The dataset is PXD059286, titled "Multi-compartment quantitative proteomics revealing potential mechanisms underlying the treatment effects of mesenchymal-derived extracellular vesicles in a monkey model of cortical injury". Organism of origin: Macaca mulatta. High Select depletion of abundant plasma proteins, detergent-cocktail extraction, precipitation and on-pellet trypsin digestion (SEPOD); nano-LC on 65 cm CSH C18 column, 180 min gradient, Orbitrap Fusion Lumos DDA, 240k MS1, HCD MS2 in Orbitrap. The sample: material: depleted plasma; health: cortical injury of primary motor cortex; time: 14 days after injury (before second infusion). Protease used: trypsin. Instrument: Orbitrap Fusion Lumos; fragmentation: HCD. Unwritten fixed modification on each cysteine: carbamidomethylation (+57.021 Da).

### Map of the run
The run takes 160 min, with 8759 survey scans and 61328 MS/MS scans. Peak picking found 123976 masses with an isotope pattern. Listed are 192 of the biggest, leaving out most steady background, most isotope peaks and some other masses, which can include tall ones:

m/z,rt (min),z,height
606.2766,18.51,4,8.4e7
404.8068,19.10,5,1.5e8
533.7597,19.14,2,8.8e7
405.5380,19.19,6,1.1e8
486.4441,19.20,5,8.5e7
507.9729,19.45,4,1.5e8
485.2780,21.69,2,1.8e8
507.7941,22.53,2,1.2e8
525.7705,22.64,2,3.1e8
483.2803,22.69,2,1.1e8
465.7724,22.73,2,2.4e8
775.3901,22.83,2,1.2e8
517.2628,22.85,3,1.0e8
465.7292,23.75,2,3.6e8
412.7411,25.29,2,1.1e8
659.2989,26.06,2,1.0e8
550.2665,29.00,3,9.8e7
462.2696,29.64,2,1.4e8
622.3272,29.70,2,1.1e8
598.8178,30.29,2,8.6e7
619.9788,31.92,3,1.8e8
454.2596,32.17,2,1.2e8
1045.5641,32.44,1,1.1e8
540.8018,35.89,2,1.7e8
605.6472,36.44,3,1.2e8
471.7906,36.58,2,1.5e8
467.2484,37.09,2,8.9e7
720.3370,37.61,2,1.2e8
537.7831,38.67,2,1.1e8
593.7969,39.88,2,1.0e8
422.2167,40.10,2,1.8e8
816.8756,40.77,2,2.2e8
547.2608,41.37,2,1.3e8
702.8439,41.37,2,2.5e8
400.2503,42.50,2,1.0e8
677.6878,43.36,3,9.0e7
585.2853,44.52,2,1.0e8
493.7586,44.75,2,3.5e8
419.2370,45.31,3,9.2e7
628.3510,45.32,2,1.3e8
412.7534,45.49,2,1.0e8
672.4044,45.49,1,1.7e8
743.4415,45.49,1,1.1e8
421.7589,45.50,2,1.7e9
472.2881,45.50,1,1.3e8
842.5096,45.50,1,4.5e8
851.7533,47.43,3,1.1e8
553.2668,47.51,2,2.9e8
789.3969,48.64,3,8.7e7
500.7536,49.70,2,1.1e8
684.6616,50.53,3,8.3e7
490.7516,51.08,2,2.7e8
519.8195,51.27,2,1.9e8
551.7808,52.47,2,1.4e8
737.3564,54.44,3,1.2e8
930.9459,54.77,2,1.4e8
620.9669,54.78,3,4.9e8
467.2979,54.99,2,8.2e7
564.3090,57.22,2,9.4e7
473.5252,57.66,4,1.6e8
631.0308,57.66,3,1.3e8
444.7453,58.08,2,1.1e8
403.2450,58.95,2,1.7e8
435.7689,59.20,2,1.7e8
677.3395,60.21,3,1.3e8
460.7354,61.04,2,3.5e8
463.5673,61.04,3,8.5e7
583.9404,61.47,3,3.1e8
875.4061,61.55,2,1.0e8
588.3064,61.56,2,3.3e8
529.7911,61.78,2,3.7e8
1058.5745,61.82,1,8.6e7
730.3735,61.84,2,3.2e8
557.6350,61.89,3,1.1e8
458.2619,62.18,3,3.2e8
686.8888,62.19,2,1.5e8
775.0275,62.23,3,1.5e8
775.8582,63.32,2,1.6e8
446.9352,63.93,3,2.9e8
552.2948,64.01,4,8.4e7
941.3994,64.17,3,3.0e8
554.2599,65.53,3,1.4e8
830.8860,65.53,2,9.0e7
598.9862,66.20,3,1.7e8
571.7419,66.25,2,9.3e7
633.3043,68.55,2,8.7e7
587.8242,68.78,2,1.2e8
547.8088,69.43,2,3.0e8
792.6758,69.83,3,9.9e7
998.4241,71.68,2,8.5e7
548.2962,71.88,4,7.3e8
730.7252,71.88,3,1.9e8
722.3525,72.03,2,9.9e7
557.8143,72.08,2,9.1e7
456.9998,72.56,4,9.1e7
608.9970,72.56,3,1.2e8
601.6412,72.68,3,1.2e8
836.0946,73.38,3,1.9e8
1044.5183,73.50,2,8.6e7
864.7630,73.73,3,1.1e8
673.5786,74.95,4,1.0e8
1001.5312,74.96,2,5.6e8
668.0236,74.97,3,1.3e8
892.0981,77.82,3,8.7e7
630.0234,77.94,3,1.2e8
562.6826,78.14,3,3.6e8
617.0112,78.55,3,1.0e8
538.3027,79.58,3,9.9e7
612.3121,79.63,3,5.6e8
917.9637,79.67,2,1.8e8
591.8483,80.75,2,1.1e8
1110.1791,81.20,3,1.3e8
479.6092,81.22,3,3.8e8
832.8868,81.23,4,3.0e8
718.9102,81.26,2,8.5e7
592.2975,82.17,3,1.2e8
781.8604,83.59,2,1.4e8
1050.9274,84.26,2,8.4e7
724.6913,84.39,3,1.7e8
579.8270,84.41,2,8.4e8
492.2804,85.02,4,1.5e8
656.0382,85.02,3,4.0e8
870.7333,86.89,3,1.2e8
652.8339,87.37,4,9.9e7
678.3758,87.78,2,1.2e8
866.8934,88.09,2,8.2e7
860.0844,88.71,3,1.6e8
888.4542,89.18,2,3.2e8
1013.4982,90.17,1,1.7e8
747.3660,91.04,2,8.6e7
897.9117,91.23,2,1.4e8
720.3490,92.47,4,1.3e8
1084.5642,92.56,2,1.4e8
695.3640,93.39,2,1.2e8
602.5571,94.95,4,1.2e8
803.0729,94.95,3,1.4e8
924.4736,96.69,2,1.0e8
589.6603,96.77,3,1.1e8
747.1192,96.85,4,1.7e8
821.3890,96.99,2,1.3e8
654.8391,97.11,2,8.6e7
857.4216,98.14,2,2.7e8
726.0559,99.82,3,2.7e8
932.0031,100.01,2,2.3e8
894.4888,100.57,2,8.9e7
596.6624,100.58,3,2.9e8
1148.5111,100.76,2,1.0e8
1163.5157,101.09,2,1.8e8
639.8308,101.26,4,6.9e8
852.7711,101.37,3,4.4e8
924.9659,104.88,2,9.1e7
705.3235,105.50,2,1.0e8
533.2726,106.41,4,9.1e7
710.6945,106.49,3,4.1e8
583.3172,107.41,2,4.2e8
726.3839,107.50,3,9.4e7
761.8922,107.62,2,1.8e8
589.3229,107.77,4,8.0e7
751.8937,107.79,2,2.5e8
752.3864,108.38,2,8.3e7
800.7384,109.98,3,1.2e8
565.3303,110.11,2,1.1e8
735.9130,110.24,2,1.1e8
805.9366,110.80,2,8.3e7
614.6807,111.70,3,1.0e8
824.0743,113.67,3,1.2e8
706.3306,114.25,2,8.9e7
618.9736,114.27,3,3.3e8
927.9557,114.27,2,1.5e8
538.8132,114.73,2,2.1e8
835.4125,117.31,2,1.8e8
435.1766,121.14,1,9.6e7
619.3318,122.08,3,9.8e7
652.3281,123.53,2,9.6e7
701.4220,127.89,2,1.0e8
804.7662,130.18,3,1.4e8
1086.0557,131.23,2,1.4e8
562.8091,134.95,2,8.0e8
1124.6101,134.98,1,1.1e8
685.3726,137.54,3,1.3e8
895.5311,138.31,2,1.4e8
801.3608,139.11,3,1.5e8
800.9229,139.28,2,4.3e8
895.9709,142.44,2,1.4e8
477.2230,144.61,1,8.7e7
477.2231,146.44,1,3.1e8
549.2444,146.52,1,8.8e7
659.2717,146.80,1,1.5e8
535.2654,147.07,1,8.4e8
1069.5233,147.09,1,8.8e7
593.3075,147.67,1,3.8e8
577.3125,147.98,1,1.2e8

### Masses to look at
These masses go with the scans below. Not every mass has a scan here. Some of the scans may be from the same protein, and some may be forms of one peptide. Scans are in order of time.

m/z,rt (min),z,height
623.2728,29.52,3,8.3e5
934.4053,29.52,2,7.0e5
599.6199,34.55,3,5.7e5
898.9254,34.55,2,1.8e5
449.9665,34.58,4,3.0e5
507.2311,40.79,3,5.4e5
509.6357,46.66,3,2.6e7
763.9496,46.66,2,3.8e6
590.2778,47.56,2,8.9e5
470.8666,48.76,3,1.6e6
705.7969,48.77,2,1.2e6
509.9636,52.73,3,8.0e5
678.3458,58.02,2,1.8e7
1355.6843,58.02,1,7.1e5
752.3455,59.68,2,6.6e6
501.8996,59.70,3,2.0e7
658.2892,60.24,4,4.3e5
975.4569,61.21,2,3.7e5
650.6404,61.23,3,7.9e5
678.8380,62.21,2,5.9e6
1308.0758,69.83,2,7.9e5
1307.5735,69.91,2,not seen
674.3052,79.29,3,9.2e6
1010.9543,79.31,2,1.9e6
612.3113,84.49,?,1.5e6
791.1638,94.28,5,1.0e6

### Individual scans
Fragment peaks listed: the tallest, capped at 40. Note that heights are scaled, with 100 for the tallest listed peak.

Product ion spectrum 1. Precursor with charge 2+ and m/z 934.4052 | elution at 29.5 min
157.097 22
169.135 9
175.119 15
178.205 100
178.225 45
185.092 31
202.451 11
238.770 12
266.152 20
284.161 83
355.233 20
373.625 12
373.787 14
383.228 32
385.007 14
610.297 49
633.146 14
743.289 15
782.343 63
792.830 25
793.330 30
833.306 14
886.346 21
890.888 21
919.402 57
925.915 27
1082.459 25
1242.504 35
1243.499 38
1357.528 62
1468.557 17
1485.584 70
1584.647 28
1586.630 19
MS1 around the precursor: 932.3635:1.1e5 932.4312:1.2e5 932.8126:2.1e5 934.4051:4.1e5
Peak identities:
a2 157.10
y1 175.12
b2 185.09
b3-H2O 266.15
b3 284.16
a4 355.23
b4 383.23
y5 610.30
y12^2 743.29
y7 782.34
y13^2 792.83
y13^2 M+1 793.33
y15^2 890.89
y8 919.40
y9 1082.46
y10 1242.50
y10 M+1 1243.50
y11 1357.53
y12-NH3 1468.56
y12 1485.58
y13 1584.65
Suggested sequence: SPVVQDCYHGDGQSYR, 99%
From: Apolipoprotein(a) (LPA, P14417)

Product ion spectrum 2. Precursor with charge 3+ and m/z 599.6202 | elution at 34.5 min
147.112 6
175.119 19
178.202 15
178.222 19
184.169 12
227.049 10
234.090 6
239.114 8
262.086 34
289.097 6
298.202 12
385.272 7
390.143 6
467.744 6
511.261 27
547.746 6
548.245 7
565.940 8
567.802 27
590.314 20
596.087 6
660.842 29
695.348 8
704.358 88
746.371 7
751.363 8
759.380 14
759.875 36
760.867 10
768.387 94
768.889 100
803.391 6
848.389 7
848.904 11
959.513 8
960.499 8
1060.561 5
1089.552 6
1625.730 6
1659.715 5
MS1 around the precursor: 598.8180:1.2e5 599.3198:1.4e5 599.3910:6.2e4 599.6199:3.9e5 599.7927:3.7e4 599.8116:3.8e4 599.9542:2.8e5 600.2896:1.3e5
Peak identities:
y1 175.12
a2 234.09
b2 262.09
int(CQ) 289.10
b3 390.14
y7^2 467.74
y8^2 511.26
y13^3 565.94
y9^2 567.80
y10^2 660.84
y11-H2O^2 695.35
y11^2 704.36
y12-H2O^2 759.38
y12-NH3^2 759.88
y12^2 768.39
y12^2 M+1 768.89
Suggested sequence: TCQSWLSMTPHRHR, 99%
From: Apolipoprotein(a) (LPA, P14417)

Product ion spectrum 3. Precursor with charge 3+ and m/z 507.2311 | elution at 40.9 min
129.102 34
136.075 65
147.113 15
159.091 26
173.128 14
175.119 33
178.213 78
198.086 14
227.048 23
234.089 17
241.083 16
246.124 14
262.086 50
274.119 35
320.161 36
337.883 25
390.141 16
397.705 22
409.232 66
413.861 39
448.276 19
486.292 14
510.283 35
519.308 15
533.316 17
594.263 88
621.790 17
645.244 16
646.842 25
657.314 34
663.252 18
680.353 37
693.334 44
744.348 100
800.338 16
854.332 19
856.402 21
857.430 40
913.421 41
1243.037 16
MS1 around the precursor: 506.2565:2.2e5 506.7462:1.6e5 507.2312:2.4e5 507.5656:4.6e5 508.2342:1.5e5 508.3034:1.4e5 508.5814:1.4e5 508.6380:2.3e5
Relative to scan 2, this peptide measures about 277.17 Da lighter. The peaks in common include that scan's b2, b3 and y1.
Peak identities:
immonium W 159.09
y1 175.12
a2 234.09
b2 262.09
y5-H2O^2 320.16
b3 390.14
y3 409.23
y4 510.28
b5-H2O 645.24
y5 657.31
b5 663.25
y6 744.35
y7 857.43
Suggested sequence: TCQSWLSM[Oxidation]TPHR, 99%
From: Apolipoprotein(a) (LPA, P14417)

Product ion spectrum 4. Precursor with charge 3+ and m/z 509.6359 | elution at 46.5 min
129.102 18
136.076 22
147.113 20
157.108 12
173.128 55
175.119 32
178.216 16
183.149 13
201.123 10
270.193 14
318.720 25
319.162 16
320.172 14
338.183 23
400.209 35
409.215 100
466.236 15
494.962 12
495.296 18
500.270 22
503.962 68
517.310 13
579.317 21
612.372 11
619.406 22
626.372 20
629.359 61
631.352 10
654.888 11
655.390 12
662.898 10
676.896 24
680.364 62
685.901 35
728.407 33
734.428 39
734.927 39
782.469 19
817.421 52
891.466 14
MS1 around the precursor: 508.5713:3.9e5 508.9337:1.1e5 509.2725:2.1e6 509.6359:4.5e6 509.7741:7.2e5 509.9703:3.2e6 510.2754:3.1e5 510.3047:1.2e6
Peak identities:
immonium Y 136.08
y1-H2O 157.11
y1 175.12
b2 270.19
b5^2 318.72
precursor-NH3^3 503.96
y5 517.31
b5-NH3 619.41
b11^2 626.37
y11^2 629.36
y6 631.35
b12^2 676.90
y12^2 685.90
y7 728.41
b6-NH3 782.47
y8 891.47
Suggested sequence: RIPLRYPNAGLTR, 99%
From: Apolipoprotein(a) (LPA, P14417)

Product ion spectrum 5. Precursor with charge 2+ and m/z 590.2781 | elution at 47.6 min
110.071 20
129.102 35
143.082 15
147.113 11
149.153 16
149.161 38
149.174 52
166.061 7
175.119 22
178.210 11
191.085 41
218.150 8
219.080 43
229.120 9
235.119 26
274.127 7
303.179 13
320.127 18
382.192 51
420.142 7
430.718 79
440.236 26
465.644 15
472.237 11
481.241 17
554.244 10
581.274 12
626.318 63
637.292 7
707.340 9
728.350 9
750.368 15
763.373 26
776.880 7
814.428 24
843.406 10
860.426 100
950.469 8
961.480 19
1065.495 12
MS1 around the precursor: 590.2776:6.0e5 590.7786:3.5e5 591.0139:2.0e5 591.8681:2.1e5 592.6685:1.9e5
Peak identities:
immonium H 110.07
y1 175.12
a2 191.09
b2 219.08
int(PH) 235.12
y2 303.18
b3 320.13
y5^2 382.19
y6^2 430.72
y3 440.24
y7-H2O^2 472.24
y7^2 481.24
b5 554.24
precursor-H2O^2 581.27
y4 626.32
y5 763.37
y6-NH3 843.41
y6 860.43
y7 961.48
Suggested sequence: SMTPHWHQR, 99%
From: Apolipoprotein(a) (LPA, P14417)

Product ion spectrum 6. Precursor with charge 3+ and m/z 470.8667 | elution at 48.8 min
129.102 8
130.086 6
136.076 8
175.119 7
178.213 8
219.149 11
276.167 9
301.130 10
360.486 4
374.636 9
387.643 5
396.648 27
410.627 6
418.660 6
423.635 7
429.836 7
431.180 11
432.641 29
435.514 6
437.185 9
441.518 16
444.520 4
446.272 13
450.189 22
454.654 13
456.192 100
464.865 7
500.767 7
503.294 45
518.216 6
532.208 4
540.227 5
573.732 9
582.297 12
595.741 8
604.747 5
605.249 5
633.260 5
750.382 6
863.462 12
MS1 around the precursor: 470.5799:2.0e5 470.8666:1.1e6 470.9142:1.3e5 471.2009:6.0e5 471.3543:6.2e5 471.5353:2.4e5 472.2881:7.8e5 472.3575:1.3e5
Peak identities:
immonium Y 136.08
y1 175.12
y2 276.17
y9^3 360.49
y11^3 437.19
y4 446.27
precursor-H2O^3 464.87
y5 503.29
y9^2 540.23
y10-H2O^2 595.74
y10^2 604.75
y10^2 M+1 605.25
Suggested sequence: TTEYYPDGGLTR with a calcium ion in place of two protons (+37.947 Da); the site is not settled, 90%
From: Apolipoprotein(a) (LPA, P14417)

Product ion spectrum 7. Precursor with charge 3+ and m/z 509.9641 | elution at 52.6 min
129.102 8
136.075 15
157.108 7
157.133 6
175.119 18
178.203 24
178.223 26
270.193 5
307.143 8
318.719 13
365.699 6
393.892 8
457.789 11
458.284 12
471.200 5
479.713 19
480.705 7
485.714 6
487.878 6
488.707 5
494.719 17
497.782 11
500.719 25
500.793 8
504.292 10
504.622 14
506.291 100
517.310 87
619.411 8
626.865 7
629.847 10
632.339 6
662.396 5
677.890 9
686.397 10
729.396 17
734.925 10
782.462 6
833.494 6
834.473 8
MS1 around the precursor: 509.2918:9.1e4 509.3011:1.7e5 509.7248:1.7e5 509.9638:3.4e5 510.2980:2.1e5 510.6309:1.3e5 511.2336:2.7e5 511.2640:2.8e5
Relative to scan 4, the neutral mass is about 0.98 Da heavier. Recurring here: scan 4's b2, b5^2, y1 and y5. Moved by the same mass, divided by the ion's charge: that scan's b11^2 to 626.87, y6 to 632.34, y7 to 729.40, y11^2 to 629.85, y12^2 to 686.40.
Peak identities:
immonium Y 136.08
y1-H2O 157.11
y1 175.12
b2 270.19
b5^2 318.72
b8-NH3^2 497.78
precursor-NH3^3 504.29
precursor-NH3^3 M+1 504.62
b8^2 506.29
y5 517.31
b5-NH3 619.41
b11^2 626.87
y11^2 629.85
y6 632.34
y12^2 686.40
y7 729.40
b6-NH3 782.46
Suggested sequence: RIPLRYPN[Deamidated]AGLTR, 99%
From: Apolipoprotein(a) (LPA, P14417)

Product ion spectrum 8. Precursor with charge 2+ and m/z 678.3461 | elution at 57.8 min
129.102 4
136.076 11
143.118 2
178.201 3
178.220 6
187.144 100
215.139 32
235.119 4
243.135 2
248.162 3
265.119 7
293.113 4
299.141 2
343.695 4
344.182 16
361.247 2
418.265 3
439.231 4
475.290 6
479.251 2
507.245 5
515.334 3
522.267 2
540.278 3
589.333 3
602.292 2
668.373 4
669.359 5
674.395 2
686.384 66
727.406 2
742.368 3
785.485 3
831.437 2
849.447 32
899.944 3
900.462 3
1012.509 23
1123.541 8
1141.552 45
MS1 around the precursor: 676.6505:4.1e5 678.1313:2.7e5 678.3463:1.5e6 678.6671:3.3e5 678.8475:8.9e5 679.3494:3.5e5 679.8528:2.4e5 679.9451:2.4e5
Peak identities:
y1-H2O 129.10
immonium Y 136.08
a2 187.14
b2 215.14
int(IE) 243.14
y2 248.16
int(EY-CO) 265.12
int(EY) 293.11
y7^2 343.70
b3 344.18
y3 361.25
y4 418.27
int(PNGGL) 439.23
y5 475.29
a4 479.25
b4 507.25
int(PNGGLT) 540.28
y6 589.33
y7-H2O 668.37
y7-NH3 669.36
y7 686.38
y8-H2O 831.44
y8 849.45
y9 1012.51
y10-H2O 1123.54
y10 1141.55
Suggested sequence: TIEYYPNGGLTK, 99%
From: Apolipoprotein(a) (LPA, P14417)

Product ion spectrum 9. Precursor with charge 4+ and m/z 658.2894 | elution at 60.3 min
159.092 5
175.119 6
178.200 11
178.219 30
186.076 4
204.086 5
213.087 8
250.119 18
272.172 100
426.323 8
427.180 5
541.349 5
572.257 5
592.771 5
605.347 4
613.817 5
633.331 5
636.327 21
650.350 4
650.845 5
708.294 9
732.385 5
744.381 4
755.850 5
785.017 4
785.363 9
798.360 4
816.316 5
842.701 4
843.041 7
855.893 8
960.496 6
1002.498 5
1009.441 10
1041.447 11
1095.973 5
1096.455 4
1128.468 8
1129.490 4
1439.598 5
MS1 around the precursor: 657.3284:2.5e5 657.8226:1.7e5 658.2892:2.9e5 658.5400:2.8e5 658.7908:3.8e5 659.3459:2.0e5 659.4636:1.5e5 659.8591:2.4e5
Peak identities:
immonium W 159.09
y1 175.12
int(PD) 213.09
a2 250.12
y2 272.17
b5 708.29
y11^2 755.85
y18^3 785.02
y6 798.36
y13^2 855.89
Suggested sequence: NYCRNPDAEIRPWCYTM[Oxidation]DPR, 90%
From: Apolipoprotein(a) (LPA, P14417)

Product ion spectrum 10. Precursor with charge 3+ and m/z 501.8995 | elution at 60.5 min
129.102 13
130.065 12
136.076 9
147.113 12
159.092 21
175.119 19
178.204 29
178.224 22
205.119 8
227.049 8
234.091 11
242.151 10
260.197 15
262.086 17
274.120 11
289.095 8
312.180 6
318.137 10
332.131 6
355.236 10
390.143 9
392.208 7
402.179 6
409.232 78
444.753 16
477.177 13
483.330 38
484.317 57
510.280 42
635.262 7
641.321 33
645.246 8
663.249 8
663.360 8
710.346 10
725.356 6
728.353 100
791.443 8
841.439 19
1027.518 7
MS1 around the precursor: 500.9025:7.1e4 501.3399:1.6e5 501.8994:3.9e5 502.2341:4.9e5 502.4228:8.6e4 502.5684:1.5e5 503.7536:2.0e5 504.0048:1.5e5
Against scan 3, the neutral mass is about 15.99 Da lighter. The peaks in common include scan 3's b2, b3, y1, y3 and y4. Shifted by that mass: scan 3's y5 to 641.32, y6 to 728.35, y7 to 841.44.
Peak identities:
immonium W 159.09
y1 175.12
y3^2 205.12
a2 234.09
b2 262.09
int(SW) 274.12
int(CQ) 289.10
y2 312.18
b3 390.14
y3-NH3 392.21
int(QSW) 402.18
y3 409.23
b4 477.18
y4 510.28
y5 641.32
b5-H2O 645.25
y6-H2O 710.35
y6 728.35
y7 841.44
y8 1027.52
Suggested sequence: TCQSWLSMTPHR, 99%
From: Apolipoprotein(a) (LPA, P14417)

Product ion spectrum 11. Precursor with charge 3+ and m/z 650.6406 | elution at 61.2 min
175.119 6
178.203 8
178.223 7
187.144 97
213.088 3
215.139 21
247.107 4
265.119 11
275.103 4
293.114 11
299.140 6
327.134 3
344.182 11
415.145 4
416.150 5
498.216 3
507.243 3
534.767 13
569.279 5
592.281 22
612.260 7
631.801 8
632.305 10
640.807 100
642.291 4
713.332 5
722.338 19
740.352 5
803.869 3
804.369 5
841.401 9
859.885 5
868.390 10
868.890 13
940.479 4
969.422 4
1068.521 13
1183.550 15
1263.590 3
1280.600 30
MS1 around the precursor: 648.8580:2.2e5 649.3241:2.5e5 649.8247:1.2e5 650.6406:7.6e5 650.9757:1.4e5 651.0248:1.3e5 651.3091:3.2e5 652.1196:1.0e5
Relative to scan 8, this peptide measures about 594.22 Da heavier. Recurring here: scan 8's b2, b3 and b4. Moved by the same mass, divided by the ion's charge: scan 8's y6 to 1183.55 (y10 here), y7 to 1280.60 (y11 here), y7^2 to 640.81 (y11^2 here).
Peak identities:
y1 175.12
a2 187.14
int(PN[Deamidated]) 213.09
b2 215.14
int(EY-CO) 265.12
int(EY-H2O) 275.10
int(EY) 293.11
int(YY-CO) 299.14
int(YY) 327.13
b3 344.18
y3 498.22
b4 507.24
y9^2 534.77
y10^2 592.28
y4 612.26
y11-H2O^2 631.80
y11-H2O^2 M+1 632.31
y11^2 640.81
y12-H2O^2 713.33
y12^2 722.34
y5 740.35
y13^2 803.87
y13^2 M+1 804.37
y6 841.40
y14-NH3^2 859.89
y14^2 868.39
y14^2 M+1 868.89
y9 1068.52
y10 1183.55
y11-NH3 1263.59
y11 1280.60
Suggested sequence: TIEYYPN[Deamidated]GGLTKNYCR, 99%
From: Apolipoprotein(a) (LPA, P14417)

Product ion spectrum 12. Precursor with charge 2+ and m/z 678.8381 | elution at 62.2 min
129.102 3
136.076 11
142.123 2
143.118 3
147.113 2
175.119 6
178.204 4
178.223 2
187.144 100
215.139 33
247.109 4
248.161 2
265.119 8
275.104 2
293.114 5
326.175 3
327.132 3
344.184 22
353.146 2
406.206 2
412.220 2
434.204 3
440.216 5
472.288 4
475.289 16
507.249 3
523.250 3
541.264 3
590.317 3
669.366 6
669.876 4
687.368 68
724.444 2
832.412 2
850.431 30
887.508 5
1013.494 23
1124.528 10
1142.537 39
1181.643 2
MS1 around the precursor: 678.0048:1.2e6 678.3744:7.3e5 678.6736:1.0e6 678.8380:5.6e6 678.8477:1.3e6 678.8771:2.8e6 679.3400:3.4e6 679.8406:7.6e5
Compared with scan 8, this peptide measures about 0.98 Da heavier. The peaks in common include that scan's b2, b3, b4, y2 and y5. Shifted by that mass: scan 8's y6 to 590.32, y7 to 687.37, y8 to 850.43, y9 to 1013.49, y10 to 1142.54.
Peak identities:
y1-H2O 129.10
immonium Y 136.08
y1 147.11
a2 187.14
b2 215.14
y2 248.16
int(EY-CO) 265.12
int(EY-H2O) 275.10
int(EY) 293.11
b3-H2O 326.18
int(YY) 327.13
b3 344.18
int(PN[Deamidated]GGL) 440.22
y5 475.29
b4 507.25
int(PN[Deamidated]GGLT) 541.26
y6 590.32
y7-H2O 669.37
y7 687.37
y8-H2O 832.41
y8 850.43
y9 1013.49
y10-H2O 1124.53
y10 1142.54
Suggested sequence: TIEYYPN[Deamidated]GGLTK, 99%
From: Apolipoprotein(a) (LPA, P14417)

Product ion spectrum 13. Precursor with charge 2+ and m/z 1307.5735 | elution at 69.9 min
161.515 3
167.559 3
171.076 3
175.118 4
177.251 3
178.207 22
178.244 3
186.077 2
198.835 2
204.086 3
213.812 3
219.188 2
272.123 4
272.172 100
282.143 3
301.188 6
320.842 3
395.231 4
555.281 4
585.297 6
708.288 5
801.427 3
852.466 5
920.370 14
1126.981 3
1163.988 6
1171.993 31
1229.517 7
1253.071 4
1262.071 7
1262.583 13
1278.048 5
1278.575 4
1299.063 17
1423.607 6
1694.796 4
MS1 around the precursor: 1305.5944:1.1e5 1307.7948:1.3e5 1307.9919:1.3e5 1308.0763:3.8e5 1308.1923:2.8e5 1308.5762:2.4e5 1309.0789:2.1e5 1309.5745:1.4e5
Compared with scan 9, the neutral mass is about 16.00 Da lighter. The peaks in common include scan 9's b5, y1 and y2.
Peak identities:
y1 175.12
y2 272.17
b5 708.29
b7 920.37
b18^2 1171.99
precursor-NH3^2 1299.06
Suggested sequence: NYCRNPDAEIRPWCYTMDPR, 60% or other, 40%
From: Apolipoprotein(a) (LPA, P14417), if the peptide is right

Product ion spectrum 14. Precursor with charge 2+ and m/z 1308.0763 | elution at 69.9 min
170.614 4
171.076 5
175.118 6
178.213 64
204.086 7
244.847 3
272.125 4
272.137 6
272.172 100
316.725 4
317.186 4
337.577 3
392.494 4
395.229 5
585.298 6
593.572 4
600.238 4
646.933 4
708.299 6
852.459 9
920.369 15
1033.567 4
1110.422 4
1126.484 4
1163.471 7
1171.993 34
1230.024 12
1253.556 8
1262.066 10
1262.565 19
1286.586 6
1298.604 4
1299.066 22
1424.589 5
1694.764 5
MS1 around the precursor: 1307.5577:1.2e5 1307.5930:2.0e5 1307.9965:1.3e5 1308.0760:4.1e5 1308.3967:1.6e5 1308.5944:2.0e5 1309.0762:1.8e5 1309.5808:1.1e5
Peak identities:
y1 175.12
y2 272.17
b5 708.30
b7 920.37
b18-NH3^2 1163.47
b18^2 1171.99
precursor-NH3^2 1299.07
y13 1694.76
Suggested sequence: NYCRNPDAEIRPWCYTMDPR as its M+1 isotope, 60% or other, 40%
From: Apolipoprotein(a) (LPA, P14417), if the peptide is right

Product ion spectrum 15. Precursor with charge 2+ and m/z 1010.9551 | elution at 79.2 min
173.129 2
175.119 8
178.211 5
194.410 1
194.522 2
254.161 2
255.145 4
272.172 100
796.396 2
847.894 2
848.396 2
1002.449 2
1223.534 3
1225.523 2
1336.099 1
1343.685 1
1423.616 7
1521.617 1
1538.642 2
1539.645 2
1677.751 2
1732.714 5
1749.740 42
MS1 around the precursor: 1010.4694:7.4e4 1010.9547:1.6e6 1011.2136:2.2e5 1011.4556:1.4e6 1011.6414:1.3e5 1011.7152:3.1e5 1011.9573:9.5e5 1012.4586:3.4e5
Peak identities:
y1 175.12
y2-H2O 254.16
y2-NH3 255.15
y2 272.17
b7 796.40
y13^2 847.89
y13^2 M+1 848.40
precursor-NH3^2 1002.45
y9 1225.52
y13-NH3 1677.75
b14-NH3 1732.71
b14 1749.74
Suggested sequence: NPDAEIRPWCYTMDPR, 90%
From: Apolipoprotein(a) (LPA, P14417)

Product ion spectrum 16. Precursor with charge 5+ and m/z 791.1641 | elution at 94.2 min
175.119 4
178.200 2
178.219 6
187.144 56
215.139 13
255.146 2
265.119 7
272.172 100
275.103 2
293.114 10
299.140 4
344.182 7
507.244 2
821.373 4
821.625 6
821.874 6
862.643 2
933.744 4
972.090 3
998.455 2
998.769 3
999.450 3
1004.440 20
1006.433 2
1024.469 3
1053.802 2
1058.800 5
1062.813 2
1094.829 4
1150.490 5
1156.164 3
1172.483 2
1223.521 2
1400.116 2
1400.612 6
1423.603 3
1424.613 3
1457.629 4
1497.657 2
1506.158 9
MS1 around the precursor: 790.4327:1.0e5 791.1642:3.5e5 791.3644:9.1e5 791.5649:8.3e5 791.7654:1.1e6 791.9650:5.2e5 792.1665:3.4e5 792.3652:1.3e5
Peak identities:
y1 175.12
a2 187.14
b2 215.14
y2-NH3 255.15
int(YT) 265.12
y2 272.17
int(EY-H2O) 275.10
int(EY) 293.11
b3 344.18
b4 507.24
y27^3 1094.83
Suggested sequence: TIEYYPN[Deamidated]GGLTKNYCRNPDAEIRPWCYTMDPR, 45% or TIEYYPNGGLTKN[Deamidated]YCRNPDAEIRPWCYTMDPR, 10% or TIEYYPNGGLTKNYCRN[Deamidated]PDAEIRPWCYTMDPR, 5% or other, 40%
From: Apolipoprotein(a) (LPA, P14417), if the peptide is right

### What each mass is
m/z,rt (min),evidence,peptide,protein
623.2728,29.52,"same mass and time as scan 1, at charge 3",SPVVQDCYHGDGQSYR,LPA
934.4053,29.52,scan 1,SPVVQDCYHGDGQSYR,LPA
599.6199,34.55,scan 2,TCQSWLSMTPHRHR,LPA
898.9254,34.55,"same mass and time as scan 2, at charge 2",TCQSWLSMTPHRHR,LPA
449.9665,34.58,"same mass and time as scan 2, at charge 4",TCQSWLSMTPHRHR,LPA
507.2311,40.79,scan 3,TCQSWLSM[Oxidation]TPHR,LPA
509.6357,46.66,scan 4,RIPLRYPNAGLTR,LPA
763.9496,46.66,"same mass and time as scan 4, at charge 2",RIPLRYPNAGLTR,LPA
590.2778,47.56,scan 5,SMTPHWHQR,LPA
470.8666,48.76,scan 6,"TTEYYPDGGLTR and a calcium ion in place of two protons (+37.947 Da), position not fixed by the fragments",LPA
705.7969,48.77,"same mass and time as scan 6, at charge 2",TTEYYPDGGLTR with a calcium ion in place of two protons (+37.947 Da) (unlocalised),LPA
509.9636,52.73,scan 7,RIPLRYPN[Deamidated]AGLTR,LPA
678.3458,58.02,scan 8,TIEYYPNGGLTK,LPA
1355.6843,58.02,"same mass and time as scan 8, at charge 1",TIEYYPNGGLTK,LPA
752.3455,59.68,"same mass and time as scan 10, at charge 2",TCQSWLSMTPHR,LPA
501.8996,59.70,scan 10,TCQSWLSMTPHR,LPA
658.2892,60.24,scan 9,NYCRNPDAEIRPWCYTM[Oxidation]DPR,LPA
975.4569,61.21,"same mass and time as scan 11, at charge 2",TIEYYPN[Deamidated]GGLTKNYCR,LPA
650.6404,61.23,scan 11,TIEYYPN[Deamidated]GGLTKNYCR,LPA
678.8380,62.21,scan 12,TIEYYPN[Deamidated]GGLTK,LPA
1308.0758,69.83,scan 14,NYCRNPDAEIRPWCYTMDPR as its M+1 isotope (uncertain),"LPA, if the peptide is right"
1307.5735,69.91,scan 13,NYCRNPDAEIRPWCYTMDPR (uncertain),"LPA, if the peptide is right"
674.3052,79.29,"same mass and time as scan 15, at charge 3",NPDAEIRPWCYTMDPR,LPA
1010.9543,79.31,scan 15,NPDAEIRPWCYTMDPR,LPA
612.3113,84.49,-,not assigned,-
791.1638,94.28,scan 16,TIEYYPN[Deamidated]GGLTKNYCRNPDAEIRPWCYTMDPR (only a guess),"LPA, if the peptide is right"

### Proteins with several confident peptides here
- Scans 1, 2, 3, 4, 5, 6, 7, 8, 9, 10, 11, 12 and 15: 10 peptides of Apolipoprotein(a) (LPA, P14417). These scans cover residues 646-666, 761-792, 860-886 and 948-963 of its 1420 residues. Scans 13, 14 and 16 may belong here too.